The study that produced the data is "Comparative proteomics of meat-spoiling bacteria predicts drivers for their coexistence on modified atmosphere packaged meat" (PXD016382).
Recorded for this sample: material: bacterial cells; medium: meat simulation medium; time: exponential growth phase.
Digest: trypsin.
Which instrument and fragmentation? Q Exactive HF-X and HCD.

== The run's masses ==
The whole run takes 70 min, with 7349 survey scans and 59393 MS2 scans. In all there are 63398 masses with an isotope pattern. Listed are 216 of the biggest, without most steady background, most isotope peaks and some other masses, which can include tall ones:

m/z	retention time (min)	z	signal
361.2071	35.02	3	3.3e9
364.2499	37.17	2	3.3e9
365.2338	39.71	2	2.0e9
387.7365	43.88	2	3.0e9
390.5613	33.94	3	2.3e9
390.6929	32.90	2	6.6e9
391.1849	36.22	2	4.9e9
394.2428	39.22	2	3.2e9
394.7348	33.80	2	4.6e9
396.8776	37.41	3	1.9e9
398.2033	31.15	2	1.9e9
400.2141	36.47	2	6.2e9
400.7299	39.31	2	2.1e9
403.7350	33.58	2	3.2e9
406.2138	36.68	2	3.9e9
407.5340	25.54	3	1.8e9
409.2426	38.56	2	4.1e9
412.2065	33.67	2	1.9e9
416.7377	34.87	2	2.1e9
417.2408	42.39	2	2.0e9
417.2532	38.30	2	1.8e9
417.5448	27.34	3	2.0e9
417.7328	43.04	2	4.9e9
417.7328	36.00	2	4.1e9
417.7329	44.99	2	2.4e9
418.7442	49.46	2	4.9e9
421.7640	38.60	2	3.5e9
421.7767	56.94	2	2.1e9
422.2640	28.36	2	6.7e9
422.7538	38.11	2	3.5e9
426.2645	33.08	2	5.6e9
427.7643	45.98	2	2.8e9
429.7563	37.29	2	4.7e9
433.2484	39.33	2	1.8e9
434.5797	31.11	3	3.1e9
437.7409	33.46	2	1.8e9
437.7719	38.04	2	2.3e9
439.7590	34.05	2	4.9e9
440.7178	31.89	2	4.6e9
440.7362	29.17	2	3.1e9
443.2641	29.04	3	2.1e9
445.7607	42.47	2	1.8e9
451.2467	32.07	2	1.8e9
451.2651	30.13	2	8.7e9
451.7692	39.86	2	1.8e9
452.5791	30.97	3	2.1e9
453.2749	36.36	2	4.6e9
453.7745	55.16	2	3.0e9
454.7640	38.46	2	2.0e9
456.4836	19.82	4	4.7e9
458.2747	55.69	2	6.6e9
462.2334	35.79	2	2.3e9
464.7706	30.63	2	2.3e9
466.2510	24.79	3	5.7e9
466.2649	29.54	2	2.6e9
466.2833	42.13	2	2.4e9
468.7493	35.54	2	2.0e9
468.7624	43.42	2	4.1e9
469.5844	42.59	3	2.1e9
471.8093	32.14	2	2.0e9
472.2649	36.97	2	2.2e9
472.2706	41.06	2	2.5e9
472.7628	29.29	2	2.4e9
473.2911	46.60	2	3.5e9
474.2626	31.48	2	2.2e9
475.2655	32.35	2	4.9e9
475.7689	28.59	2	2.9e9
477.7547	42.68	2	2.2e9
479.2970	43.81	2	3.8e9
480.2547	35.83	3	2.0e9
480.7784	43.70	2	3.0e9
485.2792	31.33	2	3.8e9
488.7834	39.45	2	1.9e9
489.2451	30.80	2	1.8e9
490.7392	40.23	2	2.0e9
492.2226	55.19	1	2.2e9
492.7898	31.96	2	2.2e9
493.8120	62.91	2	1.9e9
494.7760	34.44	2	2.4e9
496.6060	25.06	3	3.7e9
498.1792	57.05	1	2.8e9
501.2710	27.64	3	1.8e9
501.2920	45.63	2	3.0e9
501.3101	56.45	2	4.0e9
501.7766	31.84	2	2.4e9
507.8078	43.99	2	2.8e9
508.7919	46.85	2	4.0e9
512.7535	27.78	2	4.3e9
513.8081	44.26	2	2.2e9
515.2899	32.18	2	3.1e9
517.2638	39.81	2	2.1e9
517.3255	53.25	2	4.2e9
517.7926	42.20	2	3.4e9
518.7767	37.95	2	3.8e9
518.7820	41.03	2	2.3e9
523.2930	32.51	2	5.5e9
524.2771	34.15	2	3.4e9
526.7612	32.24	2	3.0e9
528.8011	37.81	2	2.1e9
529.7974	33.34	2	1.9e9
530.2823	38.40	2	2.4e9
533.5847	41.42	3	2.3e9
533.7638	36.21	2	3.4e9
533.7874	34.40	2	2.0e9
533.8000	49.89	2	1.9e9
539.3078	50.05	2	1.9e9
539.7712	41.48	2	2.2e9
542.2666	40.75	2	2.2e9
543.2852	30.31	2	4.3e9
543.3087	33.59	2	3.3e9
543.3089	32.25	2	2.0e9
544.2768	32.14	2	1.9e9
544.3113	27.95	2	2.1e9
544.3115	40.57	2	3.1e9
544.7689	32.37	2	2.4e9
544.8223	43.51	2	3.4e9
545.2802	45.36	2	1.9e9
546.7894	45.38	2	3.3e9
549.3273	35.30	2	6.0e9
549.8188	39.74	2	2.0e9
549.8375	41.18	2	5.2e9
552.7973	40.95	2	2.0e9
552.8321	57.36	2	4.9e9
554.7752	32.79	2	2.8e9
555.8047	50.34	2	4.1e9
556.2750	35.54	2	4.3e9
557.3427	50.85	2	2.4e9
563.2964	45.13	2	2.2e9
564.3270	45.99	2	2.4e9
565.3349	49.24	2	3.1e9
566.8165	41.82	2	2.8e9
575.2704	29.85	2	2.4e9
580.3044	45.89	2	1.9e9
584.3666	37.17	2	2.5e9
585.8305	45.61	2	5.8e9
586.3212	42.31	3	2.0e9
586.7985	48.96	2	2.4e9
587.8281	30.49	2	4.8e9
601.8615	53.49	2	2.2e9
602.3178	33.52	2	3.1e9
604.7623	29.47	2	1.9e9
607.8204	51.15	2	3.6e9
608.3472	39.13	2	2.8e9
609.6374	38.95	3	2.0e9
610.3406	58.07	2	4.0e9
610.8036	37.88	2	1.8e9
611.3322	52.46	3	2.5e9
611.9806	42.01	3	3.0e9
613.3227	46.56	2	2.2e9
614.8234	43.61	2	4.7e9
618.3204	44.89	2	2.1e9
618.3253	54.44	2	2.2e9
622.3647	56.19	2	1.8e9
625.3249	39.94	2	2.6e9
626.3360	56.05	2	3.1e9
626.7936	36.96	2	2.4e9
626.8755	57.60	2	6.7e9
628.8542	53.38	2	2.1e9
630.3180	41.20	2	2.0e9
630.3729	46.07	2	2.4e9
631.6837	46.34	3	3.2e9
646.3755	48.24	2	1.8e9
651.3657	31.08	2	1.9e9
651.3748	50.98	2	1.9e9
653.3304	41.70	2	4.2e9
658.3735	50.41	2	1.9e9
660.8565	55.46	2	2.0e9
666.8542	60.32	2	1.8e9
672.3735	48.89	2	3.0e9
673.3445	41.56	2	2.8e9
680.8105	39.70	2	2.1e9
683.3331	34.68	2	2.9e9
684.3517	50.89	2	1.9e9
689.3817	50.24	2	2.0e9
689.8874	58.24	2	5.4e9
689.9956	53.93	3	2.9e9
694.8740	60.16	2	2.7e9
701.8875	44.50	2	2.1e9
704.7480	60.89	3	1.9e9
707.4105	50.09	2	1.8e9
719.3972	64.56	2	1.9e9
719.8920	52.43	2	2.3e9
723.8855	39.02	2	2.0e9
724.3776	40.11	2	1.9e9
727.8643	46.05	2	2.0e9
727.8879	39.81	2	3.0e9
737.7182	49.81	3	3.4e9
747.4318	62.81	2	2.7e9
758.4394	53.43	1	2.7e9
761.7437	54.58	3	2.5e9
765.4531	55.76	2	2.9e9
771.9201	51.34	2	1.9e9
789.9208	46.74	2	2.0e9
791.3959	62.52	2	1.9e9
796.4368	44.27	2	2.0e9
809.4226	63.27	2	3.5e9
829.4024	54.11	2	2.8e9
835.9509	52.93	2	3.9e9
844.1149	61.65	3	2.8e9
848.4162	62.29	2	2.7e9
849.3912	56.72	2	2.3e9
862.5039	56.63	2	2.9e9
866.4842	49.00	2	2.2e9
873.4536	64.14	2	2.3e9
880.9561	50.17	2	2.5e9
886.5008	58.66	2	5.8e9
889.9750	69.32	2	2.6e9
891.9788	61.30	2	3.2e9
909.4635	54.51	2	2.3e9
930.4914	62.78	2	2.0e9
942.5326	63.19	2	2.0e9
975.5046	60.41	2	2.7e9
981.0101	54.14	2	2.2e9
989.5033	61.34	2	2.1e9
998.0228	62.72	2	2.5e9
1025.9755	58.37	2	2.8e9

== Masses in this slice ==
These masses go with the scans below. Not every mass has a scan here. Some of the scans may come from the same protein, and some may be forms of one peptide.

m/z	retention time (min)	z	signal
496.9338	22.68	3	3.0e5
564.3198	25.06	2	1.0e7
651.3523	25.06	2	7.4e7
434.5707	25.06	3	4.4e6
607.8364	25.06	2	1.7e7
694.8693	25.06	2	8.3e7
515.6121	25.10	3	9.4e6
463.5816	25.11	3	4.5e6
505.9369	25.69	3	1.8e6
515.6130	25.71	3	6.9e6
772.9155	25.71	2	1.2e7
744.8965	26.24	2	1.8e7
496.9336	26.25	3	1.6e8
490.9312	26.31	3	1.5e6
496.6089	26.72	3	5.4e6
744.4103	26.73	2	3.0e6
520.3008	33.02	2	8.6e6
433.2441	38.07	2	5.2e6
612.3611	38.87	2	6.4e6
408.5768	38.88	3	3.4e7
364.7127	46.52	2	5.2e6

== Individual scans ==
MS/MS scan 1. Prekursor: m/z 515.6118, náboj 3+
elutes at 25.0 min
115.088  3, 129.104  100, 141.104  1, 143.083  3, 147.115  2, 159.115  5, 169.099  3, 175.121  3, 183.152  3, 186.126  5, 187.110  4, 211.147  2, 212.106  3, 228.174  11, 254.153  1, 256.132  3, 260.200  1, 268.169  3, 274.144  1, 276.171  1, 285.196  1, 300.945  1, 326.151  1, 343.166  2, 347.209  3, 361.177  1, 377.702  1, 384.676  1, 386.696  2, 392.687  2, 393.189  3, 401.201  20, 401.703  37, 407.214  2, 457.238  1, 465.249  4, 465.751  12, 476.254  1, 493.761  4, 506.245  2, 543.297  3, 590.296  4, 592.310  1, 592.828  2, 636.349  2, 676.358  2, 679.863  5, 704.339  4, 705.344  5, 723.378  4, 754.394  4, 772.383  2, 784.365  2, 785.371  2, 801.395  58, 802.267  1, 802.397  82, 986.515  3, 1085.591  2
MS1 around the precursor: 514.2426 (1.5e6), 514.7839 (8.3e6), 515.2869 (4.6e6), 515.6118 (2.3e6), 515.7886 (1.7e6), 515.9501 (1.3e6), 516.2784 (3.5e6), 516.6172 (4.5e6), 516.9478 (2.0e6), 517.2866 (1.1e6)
What it could be:
  VSSSVVK[+57.0215]PNNEATR [highly likely]
From: Large ribosomal subunit protein uL30 (rpmD, A0A9Q3SWY2)
Assigned peaks: 159.115 -> a2, 169.099 -> b2-H2O, 175.121 -> y1, 187.110 -> b2, 256.132 -> b3-H2O, 274.144 -> b3, 276.171 -> y2, 326.151 -> int PNN, 343.166 -> b4-H2O, 347.209 -> y3, 361.177 -> b4, 392.687 -> y7-NH3^2, 401.201 -> y7^2, 476.254 -> y4, 493.761 -> y8^2, 543.297 -> y9^2, 590.296 -> y5, 592.828 -> y10^2, 636.349 -> y11^2, 679.863 -> y12^2, 704.339 -> y6, 723.378 -> y13^2, 784.365 -> y7-NH3, 801.395 -> y7, 986.515 -> y8, 1085.591 -> y9

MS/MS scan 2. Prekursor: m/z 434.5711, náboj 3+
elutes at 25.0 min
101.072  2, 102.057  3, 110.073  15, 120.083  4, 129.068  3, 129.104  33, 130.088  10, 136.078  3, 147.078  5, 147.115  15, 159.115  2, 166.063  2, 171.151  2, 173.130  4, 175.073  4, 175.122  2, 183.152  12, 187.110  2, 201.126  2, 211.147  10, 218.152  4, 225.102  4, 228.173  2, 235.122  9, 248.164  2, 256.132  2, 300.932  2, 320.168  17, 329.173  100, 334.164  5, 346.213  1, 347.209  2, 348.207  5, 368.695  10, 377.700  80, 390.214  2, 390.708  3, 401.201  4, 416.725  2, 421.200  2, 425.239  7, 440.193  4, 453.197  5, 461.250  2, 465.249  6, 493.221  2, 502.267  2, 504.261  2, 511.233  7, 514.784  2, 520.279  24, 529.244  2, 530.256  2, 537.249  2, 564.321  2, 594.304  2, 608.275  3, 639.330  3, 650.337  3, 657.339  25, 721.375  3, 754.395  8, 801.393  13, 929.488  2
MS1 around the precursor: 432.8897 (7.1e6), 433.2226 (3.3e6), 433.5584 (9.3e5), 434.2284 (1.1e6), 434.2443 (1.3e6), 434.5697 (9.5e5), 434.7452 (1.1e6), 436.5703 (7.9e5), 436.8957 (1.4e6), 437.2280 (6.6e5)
Against scan 1, the neutral mass is about 243.12 Da lighter. The peaks in common include scan 1's y1, y3, y7 and y7^2. Shifted by that mass, divided by the ion's charge: that scan's y11^2 to 514.784 (y9^2 here).
What it could be:
  SSVVKPNNEATR [highly likely]
From: Large ribosomal subunit protein uL30 (rpmD, A0A9Q3SWY2)
Assigned peaks: 102.057 -> Imm-E, 147.078 -> a2, 175.073 -> b2, 175.122 -> y1, 256.132 -> b3-H2O, 347.209 -> y3, 401.201 -> y7^2, 465.249 -> y8^2, 514.784 -> y9^2, 564.321 -> y10^2, 801.393 -> y7, 929.488 -> y8

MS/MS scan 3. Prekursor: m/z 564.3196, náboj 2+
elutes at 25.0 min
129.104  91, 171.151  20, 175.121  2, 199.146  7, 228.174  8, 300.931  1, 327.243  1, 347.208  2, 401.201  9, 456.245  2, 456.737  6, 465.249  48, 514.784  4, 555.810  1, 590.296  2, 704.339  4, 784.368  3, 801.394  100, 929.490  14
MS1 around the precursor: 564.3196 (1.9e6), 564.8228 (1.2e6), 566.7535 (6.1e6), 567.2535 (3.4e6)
Compared with scan 2, this peptide measures about 174.07 Da lighter. The two peak together, so the shorter may have broken off the longer in the ion source. The peaks in common include scan 2's y1, y3, y7, y7^2, y8, y8^2 and y9^2.
What it could be:
  VVKPNNEATR [almost certain]
From: Large ribosomal subunit protein uL30 (rpmD, A0A9Q3SWY2)
Assigned peaks: 171.151 -> a2, 175.121 -> y1, 199.146 -> b2, 228.174 -> int VK, 327.243 -> b3, 347.208 -> y3, 401.201 -> y7^2, 456.245 -> y8-H2O^2, 456.737 -> y8-NH3^2, 465.249 -> y8^2, 514.784 -> y9^2, 555.810 -> precursor-NH3^2, 590.296 -> y5, 704.339 -> y6, 784.368 -> y7-NH3, 801.394 -> y7, 929.490 -> y8

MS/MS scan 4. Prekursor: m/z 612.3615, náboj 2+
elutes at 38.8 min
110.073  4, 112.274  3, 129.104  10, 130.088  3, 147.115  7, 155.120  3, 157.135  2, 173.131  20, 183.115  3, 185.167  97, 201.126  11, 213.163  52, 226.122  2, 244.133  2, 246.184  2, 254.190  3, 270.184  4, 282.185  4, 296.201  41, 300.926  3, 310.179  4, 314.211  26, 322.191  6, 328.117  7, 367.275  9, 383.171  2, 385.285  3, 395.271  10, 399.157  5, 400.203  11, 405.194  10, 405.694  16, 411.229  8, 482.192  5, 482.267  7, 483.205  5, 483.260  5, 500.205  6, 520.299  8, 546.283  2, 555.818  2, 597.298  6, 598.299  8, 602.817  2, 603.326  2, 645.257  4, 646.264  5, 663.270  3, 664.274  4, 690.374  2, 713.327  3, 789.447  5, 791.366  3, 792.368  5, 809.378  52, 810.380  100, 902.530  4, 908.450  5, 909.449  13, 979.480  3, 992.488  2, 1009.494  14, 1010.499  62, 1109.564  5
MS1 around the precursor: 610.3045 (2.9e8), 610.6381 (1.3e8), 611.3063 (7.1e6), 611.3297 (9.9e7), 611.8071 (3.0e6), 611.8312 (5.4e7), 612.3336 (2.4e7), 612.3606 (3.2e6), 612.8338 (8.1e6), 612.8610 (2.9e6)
What it could be:
  IAHLVSVEEVK [highly likely]
From: Large ribosomal subunit protein uL30 (rpmD, A0A9Q3SWY2)
Assigned peaks: 110.073 -> Imm-H, 129.104 -> y1-H2O, 130.088 -> y1-NH3, 147.115 -> y1, 157.135 -> a2, 246.184 -> y2, 322.191 -> b3, 520.299 -> y9^2, 555.818 -> y10^2, 690.374 -> y6, 789.447 -> y7, 902.530 -> y8

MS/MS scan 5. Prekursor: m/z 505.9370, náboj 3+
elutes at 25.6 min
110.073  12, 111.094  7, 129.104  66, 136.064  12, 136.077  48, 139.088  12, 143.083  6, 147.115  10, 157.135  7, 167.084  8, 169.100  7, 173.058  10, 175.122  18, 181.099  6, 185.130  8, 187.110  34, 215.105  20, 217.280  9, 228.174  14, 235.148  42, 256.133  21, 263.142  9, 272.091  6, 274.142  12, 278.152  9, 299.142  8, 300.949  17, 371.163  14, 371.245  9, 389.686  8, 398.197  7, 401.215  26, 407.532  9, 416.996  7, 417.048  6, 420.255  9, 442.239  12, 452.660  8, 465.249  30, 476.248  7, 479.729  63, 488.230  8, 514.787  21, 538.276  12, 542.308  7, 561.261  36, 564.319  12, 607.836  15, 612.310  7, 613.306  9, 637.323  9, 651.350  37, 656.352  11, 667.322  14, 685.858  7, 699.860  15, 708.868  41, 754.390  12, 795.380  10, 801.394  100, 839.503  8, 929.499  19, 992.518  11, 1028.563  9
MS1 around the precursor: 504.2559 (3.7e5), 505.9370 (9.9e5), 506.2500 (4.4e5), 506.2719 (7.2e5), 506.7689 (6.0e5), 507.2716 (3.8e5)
Against scan 1, the neutral mass is about 29.02 Da lighter. The peaks in common include scan 1's y1, y4 and y7. Moved by the same mass, divided by the ion's charge: that scan's y13^2 to 708.868.
What it could be:
  VS[+27.9949]SSVVKPNNEATR [more likely than not]
  VSSS[+27.9949]VVKPNNEATR [less likely]
  VSS[+27.9949]SVVKPNNEATR [less likely]
From: Large ribosomal subunit protein uL30 (rpmD, A0A9Q3SWY2)
Assigned peaks, taking the likeliest candidate: 175.122 -> y1, 187.110 -> a2, 215.105 -> b2, 274.142 -> a3, 371.163 -> b4-H2O, 465.249 -> y8^2, 476.248 -> y4, 514.787 -> y9^2, 564.319 -> y10^2, 607.836 -> y11^2, 612.310 -> b12-NH3^2, 651.350 -> y12^2, 699.860 -> y13-H2O^2, 708.868 -> y13^2, 801.394 -> y7, 929.499 -> y8, 1028.563 -> y9

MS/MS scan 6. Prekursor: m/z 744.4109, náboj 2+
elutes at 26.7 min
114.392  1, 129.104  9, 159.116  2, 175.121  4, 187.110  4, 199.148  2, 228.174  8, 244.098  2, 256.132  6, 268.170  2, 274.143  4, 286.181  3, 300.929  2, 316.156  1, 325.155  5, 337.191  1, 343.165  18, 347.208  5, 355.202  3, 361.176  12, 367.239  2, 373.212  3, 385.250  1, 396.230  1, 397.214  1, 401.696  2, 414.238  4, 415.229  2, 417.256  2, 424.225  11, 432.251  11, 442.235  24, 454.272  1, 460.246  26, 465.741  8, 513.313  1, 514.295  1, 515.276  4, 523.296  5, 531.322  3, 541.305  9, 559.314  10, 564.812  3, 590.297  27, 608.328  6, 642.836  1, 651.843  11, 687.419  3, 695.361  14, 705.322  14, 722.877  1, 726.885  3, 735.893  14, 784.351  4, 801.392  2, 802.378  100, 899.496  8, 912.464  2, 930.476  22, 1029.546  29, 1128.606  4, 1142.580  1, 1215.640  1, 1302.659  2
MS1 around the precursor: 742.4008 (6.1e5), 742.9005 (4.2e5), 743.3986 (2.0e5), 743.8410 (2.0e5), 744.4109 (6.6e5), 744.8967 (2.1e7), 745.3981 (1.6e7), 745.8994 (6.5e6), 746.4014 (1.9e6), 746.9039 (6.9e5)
Against scan 1, this peptide measures about 57.01 Da lighter. Shared peaks include that scan's b2, b3, b4, y1, y3, y5 and y7.
What it could be:
  VSSSVVKPNNEATR [highly likely]
From: Large ribosomal subunit protein uL30 (rpmD, A0A9Q3SWY2)
Assigned peaks: 159.116 -> a2, 175.121 -> y1, 187.110 -> b2, 256.132 -> b3-H2O, 268.170 -> int SVV-H2O, 274.143 -> b3, 286.181 -> int SVV, 343.165 -> b4-H2O, 347.208 -> y3, 361.176 -> b4, 373.212 -> int SSVV, 432.251 -> a5, 442.235 -> b5-H2O, 460.246 -> b5, 531.322 -> a6, 541.305 -> b6-H2O, 559.314 -> b6, 590.297 -> y5, 642.836 -> y12-NH3^2, 687.419 -> b7, 735.893 -> precursor-NH3^2, 801.392 -> y7, 912.464 -> y8-NH3

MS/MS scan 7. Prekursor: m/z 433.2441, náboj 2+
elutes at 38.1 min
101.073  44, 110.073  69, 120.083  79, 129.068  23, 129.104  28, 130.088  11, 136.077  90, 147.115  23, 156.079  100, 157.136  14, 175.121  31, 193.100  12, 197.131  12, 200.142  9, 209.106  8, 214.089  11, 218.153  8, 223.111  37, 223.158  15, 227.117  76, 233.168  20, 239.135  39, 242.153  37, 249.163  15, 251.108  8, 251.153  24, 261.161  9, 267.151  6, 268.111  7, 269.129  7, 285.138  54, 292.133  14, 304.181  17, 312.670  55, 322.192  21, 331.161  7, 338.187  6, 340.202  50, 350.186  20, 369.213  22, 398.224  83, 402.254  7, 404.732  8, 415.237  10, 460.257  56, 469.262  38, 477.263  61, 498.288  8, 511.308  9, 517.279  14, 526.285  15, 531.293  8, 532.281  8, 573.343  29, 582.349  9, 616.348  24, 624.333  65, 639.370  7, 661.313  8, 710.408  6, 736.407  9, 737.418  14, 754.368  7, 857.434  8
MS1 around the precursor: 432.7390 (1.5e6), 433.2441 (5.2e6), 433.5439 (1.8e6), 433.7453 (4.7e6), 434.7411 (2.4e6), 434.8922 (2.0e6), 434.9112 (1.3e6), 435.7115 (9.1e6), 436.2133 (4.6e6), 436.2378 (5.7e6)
What it could be:
  GAIFHIAH [almost certain]
From: Large ribosomal subunit protein uL30 (rpmD, A0A9Q3SWY2)
Assigned peaks: 101.073 -> a2, 110.073 -> Imm-H, 120.083 -> Imm-F, 129.068 -> b2, 156.079 -> y1, 209.106 -> y2-H2O, 223.158 -> int HI-CO, 227.117 -> y2, 233.168 -> int IF-CO, 239.135 -> y4^2, 242.153 -> b3, 251.153 -> int HI, 261.161 -> int IF, 285.138 -> int FH, 312.670 -> y5^2, 322.192 -> y3-H2O, 340.202 -> y3, 369.213 -> y6^2, 398.224 -> int IFH, 404.732 -> y7^2, 469.262 -> int AIFH, 477.263 -> y4, 498.288 -> a5, 511.308 -> int IFHI, 526.285 -> b5, 624.333 -> y5, 639.370 -> b6, 710.408 -> b7, 737.418 -> y6

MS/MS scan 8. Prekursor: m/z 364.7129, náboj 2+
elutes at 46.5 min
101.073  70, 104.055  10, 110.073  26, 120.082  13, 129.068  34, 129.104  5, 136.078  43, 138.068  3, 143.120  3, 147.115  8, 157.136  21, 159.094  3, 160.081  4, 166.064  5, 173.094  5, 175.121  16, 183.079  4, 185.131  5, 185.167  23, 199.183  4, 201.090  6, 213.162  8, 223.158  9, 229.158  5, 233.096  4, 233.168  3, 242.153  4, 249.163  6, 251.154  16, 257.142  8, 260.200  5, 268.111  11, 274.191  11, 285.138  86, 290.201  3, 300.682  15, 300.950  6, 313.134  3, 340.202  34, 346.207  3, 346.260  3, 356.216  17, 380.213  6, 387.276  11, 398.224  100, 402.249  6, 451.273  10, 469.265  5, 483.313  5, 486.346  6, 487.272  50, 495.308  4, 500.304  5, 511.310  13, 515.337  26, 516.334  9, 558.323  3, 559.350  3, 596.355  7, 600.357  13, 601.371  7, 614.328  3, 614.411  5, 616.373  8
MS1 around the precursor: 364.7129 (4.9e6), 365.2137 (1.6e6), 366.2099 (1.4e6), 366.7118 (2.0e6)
Relative to scan 7, the neutral mass is about 137.06 Da lighter. Recurring here: that scan's b2 and b3. Moved by the same mass, divided by the ion's charge: scan 7's y4 to 340.202 (y3 here), y5 to 487.272 (y4 here), y6 to 600.357 (y5 here), y6^2 to 300.682 (y5^2 here).
What it could be:
  GAIFHIA [about even]
From: Large ribosomal subunit protein uL30 (rpmD, A0A9Q3SWY2), if the peptide is right
Assigned peaks: 101.073 -> a2, 110.073 -> Imm-H, 120.082 -> Imm-F, 129.068 -> b2, 185.131 -> y2-H2O, 242.153 -> b3, 300.682 -> y5^2, 340.202 -> y3, 398.224 -> int IFH, 469.265 -> y4-H2O, 487.272 -> y4, 511.310 -> int IFHI, 600.357 -> y5

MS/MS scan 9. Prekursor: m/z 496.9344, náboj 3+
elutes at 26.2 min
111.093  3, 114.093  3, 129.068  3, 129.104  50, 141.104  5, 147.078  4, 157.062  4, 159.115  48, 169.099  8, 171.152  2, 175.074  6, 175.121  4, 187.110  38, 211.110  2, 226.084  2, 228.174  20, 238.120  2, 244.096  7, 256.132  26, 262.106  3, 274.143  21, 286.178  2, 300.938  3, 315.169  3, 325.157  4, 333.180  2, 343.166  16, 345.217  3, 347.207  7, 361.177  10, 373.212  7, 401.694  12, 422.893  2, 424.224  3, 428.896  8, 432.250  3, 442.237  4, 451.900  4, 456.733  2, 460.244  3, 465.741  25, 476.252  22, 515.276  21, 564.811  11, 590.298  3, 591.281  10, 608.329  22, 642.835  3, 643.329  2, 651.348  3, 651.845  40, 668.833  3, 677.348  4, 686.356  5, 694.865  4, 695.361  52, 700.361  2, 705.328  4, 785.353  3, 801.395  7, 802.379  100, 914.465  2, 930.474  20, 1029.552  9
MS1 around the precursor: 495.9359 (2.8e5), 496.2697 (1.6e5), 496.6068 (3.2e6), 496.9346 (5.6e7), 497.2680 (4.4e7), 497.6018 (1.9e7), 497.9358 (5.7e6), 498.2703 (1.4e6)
Compared with scan 6, this peptide measures about 0.97 Da heavier. Recurring here: scan 6's b2, b3, b4, b5, y1 and y3. Moved by the same mass: scan 6's y5 to 591.281, y7 to 802.379.
What it could be:
  VSSSVVKPNN[+0.9840]EATR [highly likely]
  VSSSVVKPN[+0.9840]NEATR [less likely]
From: Large ribosomal subunit protein uL30 (rpmD, A0A9Q3SWY2)
Assigned peaks, taking the likeliest candidate: 147.078 -> int SS-CO, 157.062 -> int SS-H2O, 159.115 -> a2, 169.099 -> b2-H2O, 175.074 -> int SS, 175.121 -> y1, 187.110 -> b2, 228.174 -> int VK, 244.096 -> int SSS-H2O, 256.132 -> b3-H2O, 262.106 -> int SSS, 274.143 -> b3, 286.178 -> int SVV, 333.180 -> a4, 343.166 -> b4-H2O, 347.207 -> y3, 361.177 -> b4, 373.212 -> int SSVV, 401.694 -> y7^2, 432.250 -> a5, 442.237 -> b5-H2O, 456.733 -> y8-H2O^2, 460.244 -> b5, 465.741 -> y8^2, 476.252 -> y4, 515.276 -> y9^2, 564.811 -> y10^2, 591.281 -> y5, 608.329 -> y11^2, 642.835 -> y12-H2O^2, 643.329 -> y12-NH3^2, 651.845 -> y12^2, 686.356 -> y13-H2O^2, 695.361 -> y13^2, 705.328 -> y6, 785.353 -> y7-NH3, 802.379 -> y7, 930.474 -> y8, 1029.552 -> y9

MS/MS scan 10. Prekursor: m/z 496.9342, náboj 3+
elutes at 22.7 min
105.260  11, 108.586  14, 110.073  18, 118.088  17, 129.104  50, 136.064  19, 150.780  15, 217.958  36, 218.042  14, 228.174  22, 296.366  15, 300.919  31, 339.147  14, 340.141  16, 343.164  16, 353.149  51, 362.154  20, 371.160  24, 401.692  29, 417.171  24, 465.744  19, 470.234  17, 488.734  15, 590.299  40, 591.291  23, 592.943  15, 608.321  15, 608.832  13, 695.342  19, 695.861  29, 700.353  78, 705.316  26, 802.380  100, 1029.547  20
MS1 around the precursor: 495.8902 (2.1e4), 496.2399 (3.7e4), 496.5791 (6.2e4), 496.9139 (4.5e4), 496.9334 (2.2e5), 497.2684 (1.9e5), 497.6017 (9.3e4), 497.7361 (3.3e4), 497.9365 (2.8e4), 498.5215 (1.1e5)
The same precursor as scan 9, but 3 min earlier. A modification may sit on another residue here, which would move the fragments between the two sites. Shared peaks include that scan's y6, y7, y7^2, y8^2, y9 and y11^2.
What it could be:
  VSSSVVKPN[+0.9840]NEATR [highly likely]
From: Large ribosomal subunit protein uL30 (rpmD, A0A9Q3SWY2)
Assigned peaks: 343.164 -> b4-H2O, 401.692 -> y7^2, 465.744 -> y8^2, 590.299 -> y5, 608.321 -> y11^2, 695.342 -> y13^2, 705.316 -> y6, 802.380 -> y7, 1029.547 -> y9

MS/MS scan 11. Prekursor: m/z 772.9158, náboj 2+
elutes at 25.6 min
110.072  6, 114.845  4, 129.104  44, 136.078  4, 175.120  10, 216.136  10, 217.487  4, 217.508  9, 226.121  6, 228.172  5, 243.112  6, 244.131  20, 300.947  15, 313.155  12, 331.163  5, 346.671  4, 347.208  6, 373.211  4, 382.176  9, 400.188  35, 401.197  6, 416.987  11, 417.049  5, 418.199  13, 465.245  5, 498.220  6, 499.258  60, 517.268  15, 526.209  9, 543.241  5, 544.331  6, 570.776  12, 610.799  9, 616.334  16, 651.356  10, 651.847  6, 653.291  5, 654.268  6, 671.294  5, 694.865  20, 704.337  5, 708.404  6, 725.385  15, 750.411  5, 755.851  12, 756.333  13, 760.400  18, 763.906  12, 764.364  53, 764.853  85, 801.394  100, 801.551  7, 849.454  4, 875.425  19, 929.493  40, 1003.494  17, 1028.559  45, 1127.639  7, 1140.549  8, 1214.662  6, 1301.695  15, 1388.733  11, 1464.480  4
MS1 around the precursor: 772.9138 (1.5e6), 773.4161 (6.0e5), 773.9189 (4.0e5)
The same neutral mass as scan 1, in a different charge state. A modification may sit on another residue here, which would move the fragments between the two sites. The peaks in common include that scan's y1, y3, y6, y7 and y7^2.
What it could be:
  [+57.0215]-VSSSVVKPNNEATR [highly likely]
From: Large ribosomal subunit protein uL30 (rpmD, A0A9Q3SWY2)
Assigned peaks: 129.104 -> a1, 175.120 -> y1, 216.136 -> a2, 226.121 -> b2-H2O, 228.172 -> int VK, 244.131 -> b2, 313.155 -> b3-H2O, 331.163 -> b3, 347.208 -> y3, 373.211 -> int SSVV, 400.188 -> b4-H2O, 401.197 -> y7^2, 418.199 -> b4, 465.245 -> y8^2, 499.258 -> b5-H2O, 517.268 -> b5, 616.334 -> b6, 651.356 -> y12^2, 694.865 -> y13^2, 704.337 -> y6, 763.906 -> precursor-H2O^2, 801.394 -> y7, 929.493 -> y8, 1028.559 -> y9, 1127.639 -> y10, 1214.662 -> y11, 1301.695 -> y12, 1388.733 -> y13

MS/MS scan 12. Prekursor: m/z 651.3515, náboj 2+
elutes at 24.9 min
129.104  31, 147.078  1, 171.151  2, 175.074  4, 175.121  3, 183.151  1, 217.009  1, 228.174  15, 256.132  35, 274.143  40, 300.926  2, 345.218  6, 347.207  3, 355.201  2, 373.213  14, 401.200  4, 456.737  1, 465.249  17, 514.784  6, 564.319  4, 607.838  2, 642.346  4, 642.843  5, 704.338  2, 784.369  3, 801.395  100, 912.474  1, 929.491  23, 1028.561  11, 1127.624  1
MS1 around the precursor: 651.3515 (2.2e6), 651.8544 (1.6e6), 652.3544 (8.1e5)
Same neutral mass as scan 2, at another charge and at about the same time. The peaks in common include scan 2's y1, y3, y7, y7^2, y8, y8^2, y9^2 and y10^2.
What it could be:
  SSVVKPNNEATR [almost certain]
From: Large ribosomal subunit protein uL30 (rpmD, A0A9Q3SWY2)
Assigned peaks: 147.078 -> a2, 175.074 -> b2, 175.121 -> y1, 228.174 -> int VK, 256.132 -> b3-H2O, 274.143 -> b3, 345.218 -> a4, 347.207 -> y3, 355.201 -> b4-H2O, 373.213 -> b4, 401.200 -> y7^2, 456.737 -> y8-NH3^2, 465.249 -> y8^2, 514.784 -> y9^2, 564.319 -> y10^2, 607.838 -> y11^2, 642.346 -> precursor-H2O^2, 642.843 -> precursor-NH3^2, 704.338 -> y6, 784.369 -> y7-NH3, 801.395 -> y7, 929.491 -> y8, 1028.561 -> y9, 1127.624 -> y10

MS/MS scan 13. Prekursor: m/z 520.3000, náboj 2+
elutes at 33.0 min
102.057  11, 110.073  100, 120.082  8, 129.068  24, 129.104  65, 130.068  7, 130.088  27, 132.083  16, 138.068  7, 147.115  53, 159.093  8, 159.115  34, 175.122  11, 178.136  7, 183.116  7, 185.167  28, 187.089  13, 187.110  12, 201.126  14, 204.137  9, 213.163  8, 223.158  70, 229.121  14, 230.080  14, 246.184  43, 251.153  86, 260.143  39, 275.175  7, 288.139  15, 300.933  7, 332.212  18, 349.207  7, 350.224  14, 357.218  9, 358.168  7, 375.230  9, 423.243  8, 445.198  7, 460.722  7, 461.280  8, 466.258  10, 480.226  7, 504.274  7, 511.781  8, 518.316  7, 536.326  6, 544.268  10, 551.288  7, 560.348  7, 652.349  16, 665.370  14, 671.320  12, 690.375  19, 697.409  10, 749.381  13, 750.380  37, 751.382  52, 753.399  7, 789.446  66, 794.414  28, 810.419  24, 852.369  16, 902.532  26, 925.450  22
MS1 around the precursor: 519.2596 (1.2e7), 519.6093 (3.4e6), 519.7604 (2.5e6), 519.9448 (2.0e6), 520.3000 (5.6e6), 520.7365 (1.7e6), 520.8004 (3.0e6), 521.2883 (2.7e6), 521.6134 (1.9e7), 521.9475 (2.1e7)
Compared with scan 4, this peptide measures about 184.12 Da lighter. Shared peaks include scan 4's y1, y2, y6, y7 and y8.
What it could be:
  HLVSVEEVK [almost certain]
From: Large ribosomal subunit protein uL30 (rpmD, A0A9Q3SWY2)
Assigned peaks: 102.057 -> Imm-E, 110.073 -> Imm-H, 129.104 -> y1-H2O, 130.088 -> y1-NH3, 147.115 -> y1, 159.115 -> int VS-CO, 185.167 -> int LV-CO, 187.110 -> int VS, 201.126 -> int VE-CO, 213.163 -> int LV, 223.158 -> a2, 229.121 -> int VE, 246.184 -> y2, 251.153 -> b2, 332.212 -> b3-H2O, 350.224 -> b3, 357.218 -> y3-H2O, 358.168 -> int VEE, 375.230 -> y3, 445.198 -> int SVEE, 504.274 -> y4, 511.781 -> precursor-NH3^2, 518.316 -> b5-H2O, 536.326 -> b5, 665.370 -> b6, 690.375 -> y6, 789.446 -> y7, 794.414 -> b7, 902.532 -> y8

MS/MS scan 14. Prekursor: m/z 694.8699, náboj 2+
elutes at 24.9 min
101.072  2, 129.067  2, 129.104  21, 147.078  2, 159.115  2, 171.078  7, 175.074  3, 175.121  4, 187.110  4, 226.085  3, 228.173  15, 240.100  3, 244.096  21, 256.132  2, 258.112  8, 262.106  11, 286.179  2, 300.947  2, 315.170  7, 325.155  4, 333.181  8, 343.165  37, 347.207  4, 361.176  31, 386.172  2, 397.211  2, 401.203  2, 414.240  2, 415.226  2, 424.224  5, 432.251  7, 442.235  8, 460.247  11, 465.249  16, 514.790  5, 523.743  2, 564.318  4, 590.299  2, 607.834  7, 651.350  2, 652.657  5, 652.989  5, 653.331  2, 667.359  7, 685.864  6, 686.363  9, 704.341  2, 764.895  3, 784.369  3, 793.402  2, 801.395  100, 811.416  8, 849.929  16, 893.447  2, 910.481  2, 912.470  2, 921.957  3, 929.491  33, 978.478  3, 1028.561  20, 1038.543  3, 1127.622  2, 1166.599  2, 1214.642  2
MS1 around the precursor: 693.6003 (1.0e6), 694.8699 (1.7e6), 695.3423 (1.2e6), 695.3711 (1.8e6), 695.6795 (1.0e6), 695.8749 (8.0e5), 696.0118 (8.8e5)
Compared with scan 2, this peptide measures about 87.03 Da heavier. The two peak together, so the shorter may have broken off the longer in the ion source. Recurring here: scan 2's b2, y1, y3, y7, y7^2, y8, y8^2 and y10^2.
What it could be:
  SSSVVKPNNEATR [almost certain]
From: Large ribosomal subunit protein uL30 (rpmD, A0A9Q3SWY2)
Assigned peaks: 147.078 -> a2, 159.115 -> int SV-CO, 175.074 -> b2, 175.121 -> y1, 187.110 -> int SV, 228.173 -> int VK, 244.096 -> b3-H2O, 262.106 -> b3, 286.179 -> int SVV, 333.181 -> a4, 343.165 -> b4-H2O, 347.207 -> y3, 361.176 -> b4, 401.203 -> y7^2, 432.251 -> a5, 442.235 -> b5-H2O, 460.247 -> b5, 465.249 -> y8^2, 564.318 -> y10^2, 590.299 -> y5, 607.834 -> y11^2, 651.350 -> y12^2, 685.864 -> precursor-H2O^2, 686.363 -> precursor-H2O^2+i, 704.341 -> y6, 784.369 -> y7-NH3, 801.395 -> y7, 912.470 -> y8-NH3, 929.491 -> y8, 1028.561 -> y9, 1127.622 -> y10

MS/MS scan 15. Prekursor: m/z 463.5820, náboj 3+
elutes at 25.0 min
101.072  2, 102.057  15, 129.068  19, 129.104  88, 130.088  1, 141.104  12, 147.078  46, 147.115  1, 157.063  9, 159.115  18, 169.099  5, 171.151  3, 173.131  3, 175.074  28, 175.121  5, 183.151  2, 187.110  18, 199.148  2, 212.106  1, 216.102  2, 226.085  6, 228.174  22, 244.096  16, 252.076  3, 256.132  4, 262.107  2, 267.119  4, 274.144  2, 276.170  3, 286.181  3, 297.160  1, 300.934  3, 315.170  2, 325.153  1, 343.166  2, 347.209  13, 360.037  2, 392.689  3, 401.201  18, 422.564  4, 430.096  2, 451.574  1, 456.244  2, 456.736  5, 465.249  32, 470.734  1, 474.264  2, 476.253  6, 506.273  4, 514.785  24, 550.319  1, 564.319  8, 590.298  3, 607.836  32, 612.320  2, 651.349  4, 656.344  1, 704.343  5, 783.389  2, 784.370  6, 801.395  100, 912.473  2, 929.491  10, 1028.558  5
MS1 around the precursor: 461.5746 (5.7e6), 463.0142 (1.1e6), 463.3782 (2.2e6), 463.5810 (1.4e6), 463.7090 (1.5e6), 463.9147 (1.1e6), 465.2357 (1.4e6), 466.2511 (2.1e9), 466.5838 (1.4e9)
The same neutral mass as scan 14, in a different charge state and at about the same time. Recurring here: that scan's y7, y7^2, y8, y8^2, y9, y10^2, y11^2 and y12^2.
What it could be:
  SSSVVKPNNEATR [almost certain]
From: Large ribosomal subunit protein uL30 (rpmD, A0A9Q3SWY2)
Assigned peaks: 102.057 -> Imm-E, 147.078 -> a2, 157.063 -> b2-H2O, 159.115 -> int SV-CO, 169.099 -> int SV-H2O, 171.151 -> int VV-CO, 175.074 -> b2, 175.121 -> y1, 187.110 -> int SV, 199.148 -> int VV, 212.106 -> int PN, 228.174 -> int VK, 244.096 -> b3-H2O, 256.132 -> int SSV-H2O, 262.107 -> b3, 274.144 -> int SSV, 276.170 -> y2, 286.181 -> int SVV, 343.166 -> b4-H2O, 347.209 -> y3, 392.689 -> y7-NH3^2, 401.201 -> y7^2, 456.244 -> y8-H2O^2, 456.736 -> y8-NH3^2, 465.249 -> y8^2, 476.253 -> y4, 506.273 -> y9-NH3^2, 514.785 -> y9^2, 564.319 -> y10^2, 590.298 -> y5, 607.836 -> y11^2, 651.349 -> y12^2, 704.343 -> y6, 783.389 -> y7-H2O, 784.370 -> y7-NH3, 801.395 -> y7, 912.473 -> y8-NH3, 929.491 -> y8, 1028.558 -> y9

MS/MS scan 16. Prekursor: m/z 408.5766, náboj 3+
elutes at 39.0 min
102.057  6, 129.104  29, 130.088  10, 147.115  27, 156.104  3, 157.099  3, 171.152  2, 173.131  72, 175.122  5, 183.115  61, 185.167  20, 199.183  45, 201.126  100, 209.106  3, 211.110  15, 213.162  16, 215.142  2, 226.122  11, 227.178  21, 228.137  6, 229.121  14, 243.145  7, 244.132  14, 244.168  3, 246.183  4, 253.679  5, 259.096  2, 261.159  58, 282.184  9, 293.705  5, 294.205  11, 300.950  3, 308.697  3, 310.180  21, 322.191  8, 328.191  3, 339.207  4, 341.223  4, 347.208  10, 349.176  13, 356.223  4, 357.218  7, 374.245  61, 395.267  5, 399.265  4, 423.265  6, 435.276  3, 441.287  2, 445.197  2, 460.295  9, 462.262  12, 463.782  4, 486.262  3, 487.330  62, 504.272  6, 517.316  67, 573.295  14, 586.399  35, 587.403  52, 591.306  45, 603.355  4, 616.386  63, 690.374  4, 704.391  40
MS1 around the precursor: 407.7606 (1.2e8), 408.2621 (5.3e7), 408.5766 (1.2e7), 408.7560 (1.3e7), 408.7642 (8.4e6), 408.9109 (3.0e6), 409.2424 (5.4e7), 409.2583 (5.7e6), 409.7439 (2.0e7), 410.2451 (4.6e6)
The same neutral mass as scan 4, at another charge and at about the same time. The peaks in common include scan 4's b3, y1, y2 and y6.
What it could be:
  IAHLVSVEEVK [more likely than not]
  IAHLVVSEEVK [less likely]
From: Large ribosomal subunit protein uL30 (rpmD, A0A9Q3SWY2), if the peptide is right
Assigned peaks, taking the likeliest candidate: 102.057 -> Imm-E, 129.104 -> y1-H2O, 130.088 -> y1-NH3, 147.115 -> y1, 246.183 -> y2, 322.191 -> b3, 357.218 -> y3-H2O, 435.276 -> b4, 486.262 -> y4-H2O, 504.272 -> y4, 690.374 -> y6

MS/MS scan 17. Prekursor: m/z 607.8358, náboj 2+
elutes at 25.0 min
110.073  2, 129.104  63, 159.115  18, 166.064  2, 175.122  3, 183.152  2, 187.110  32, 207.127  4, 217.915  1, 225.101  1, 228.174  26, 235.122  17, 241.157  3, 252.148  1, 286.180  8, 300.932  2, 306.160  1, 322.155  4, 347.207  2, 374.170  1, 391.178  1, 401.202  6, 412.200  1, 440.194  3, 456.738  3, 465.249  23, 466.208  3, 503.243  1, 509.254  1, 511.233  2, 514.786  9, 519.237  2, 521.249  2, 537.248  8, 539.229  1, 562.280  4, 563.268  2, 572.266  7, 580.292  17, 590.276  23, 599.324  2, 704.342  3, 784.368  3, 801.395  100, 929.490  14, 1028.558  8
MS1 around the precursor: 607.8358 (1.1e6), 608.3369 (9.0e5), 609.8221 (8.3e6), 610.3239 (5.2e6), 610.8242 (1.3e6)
Against scan 12, this peptide measures about 87.03 Da lighter. The two peak together, so the shorter may have broken off the longer in the ion source. Shared peaks include scan 12's y3, y6, y7, y7^2, y8, y8^2, y9 and y9^2. Moved by the same mass: scan 12's b3 to 187.110 (b2 here), b4 to 286.180 (b3 here).
What it could be:
  SVVKPNNEATR [almost certain]
From: Large ribosomal subunit protein uL30 (rpmD, A0A9Q3SWY2)
Assigned peaks: 159.115 -> a2, 175.122 -> y1, 187.110 -> b2, 228.174 -> int VK, 286.180 -> b3, 347.207 -> y3, 401.202 -> y7^2, 456.738 -> y8-NH3^2, 465.249 -> y8^2, 514.786 -> y9^2, 599.324 -> precursor-NH3^2, 704.342 -> y6, 784.368 -> y7-NH3, 801.395 -> y7, 929.490 -> y8, 1028.558 -> y9

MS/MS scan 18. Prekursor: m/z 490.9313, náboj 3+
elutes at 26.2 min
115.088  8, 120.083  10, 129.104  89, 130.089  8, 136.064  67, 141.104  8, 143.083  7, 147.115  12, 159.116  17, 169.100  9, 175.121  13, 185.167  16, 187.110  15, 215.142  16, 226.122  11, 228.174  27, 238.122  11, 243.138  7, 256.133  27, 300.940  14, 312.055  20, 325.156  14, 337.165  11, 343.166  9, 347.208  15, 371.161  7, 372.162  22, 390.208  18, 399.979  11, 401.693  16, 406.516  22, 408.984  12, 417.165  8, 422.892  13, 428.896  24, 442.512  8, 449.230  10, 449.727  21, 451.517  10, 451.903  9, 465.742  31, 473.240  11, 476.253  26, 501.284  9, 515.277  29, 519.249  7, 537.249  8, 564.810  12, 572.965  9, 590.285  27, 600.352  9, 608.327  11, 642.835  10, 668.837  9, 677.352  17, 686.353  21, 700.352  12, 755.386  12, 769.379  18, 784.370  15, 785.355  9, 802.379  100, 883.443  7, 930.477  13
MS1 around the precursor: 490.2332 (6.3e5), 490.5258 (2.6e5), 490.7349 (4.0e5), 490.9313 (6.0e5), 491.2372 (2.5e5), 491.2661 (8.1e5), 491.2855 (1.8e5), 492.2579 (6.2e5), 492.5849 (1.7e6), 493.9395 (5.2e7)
What it could be:
  VSSSVVKPN[-17.0265]NEATR [less likely]
  VSSSVVKPNN[-17.0265]EATR [less likely]
From: Large ribosomal subunit protein uL30 (rpmD, A0A9Q3SWY2), if the peptide is right
Assigned peaks, taking the likeliest candidate: 159.116 -> a2, 169.100 -> b2-H2O, 175.121 -> y1, 187.110 -> b2, 256.133 -> b3-H2O, 343.166 -> b4-H2O, 347.208 -> y3, 428.896 -> y12^3, 476.253 -> y4, 642.835 -> y12^2, 677.352 -> y13-H2O^2, 686.353 -> y13^2, 784.370 -> y7

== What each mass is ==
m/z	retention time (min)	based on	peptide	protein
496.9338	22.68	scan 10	VSSSVVKPN[+0.9840]NEATR	rpmD
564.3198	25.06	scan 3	VVKPNNEATR	rpmD
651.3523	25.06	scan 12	SSVVKPNNEATR	rpmD
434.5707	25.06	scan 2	SSVVKPNNEATR	rpmD
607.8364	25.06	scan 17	SVVKPNNEATR	rpmD
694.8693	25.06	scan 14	SSSVVKPNNEATR	rpmD
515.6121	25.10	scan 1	VSSSVVK[+57.0215]PNNEATR	rpmD
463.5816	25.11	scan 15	SSSVVKPNNEATR	rpmD
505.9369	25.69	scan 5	VS[+27.9949]SSVVKPNNEATR (site uncertain)	rpmD
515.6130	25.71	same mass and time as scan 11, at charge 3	[+57.0215]-VSSSVVKPNNEATR	rpmD
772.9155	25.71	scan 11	[+57.0215]-VSSSVVKPNNEATR	rpmD
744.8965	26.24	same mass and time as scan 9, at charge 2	VSSSVVKPNN[+0.9840]EATR (site uncertain)	rpmD
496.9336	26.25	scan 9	VSSSVVKPNN[+0.9840]EATR (site uncertain)	rpmD
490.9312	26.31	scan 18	VSSSVVKPN[-17.0265]NEATR (only a guess)	rpmD, if the peptide is right
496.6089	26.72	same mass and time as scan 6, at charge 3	VSSSVVKPNNEATR	rpmD
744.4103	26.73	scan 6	VSSSVVKPNNEATR	rpmD
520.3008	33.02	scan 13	HLVSVEEVK	rpmD
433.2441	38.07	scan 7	GAIFHIAH	rpmD
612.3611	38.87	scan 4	IAHLVSVEEVK	rpmD
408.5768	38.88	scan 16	IAHLVSVEEVK (uncertain)	rpmD, if the peptide is right
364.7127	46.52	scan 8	GAIFHIA (uncertain)	rpmD, if the peptide is right

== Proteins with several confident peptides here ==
- Scans 1, 2, 3, 4, 5, 6, 7, 9, 10, 11, 12, 13, 14, 15 and 17: 8 peptides of Large ribosomal subunit protein uL30 (rpmD, A0A9Q3SWY2). These scans cover residues 31-60 of its 60 residues. Scans 8, 16 and 18 may belong here too.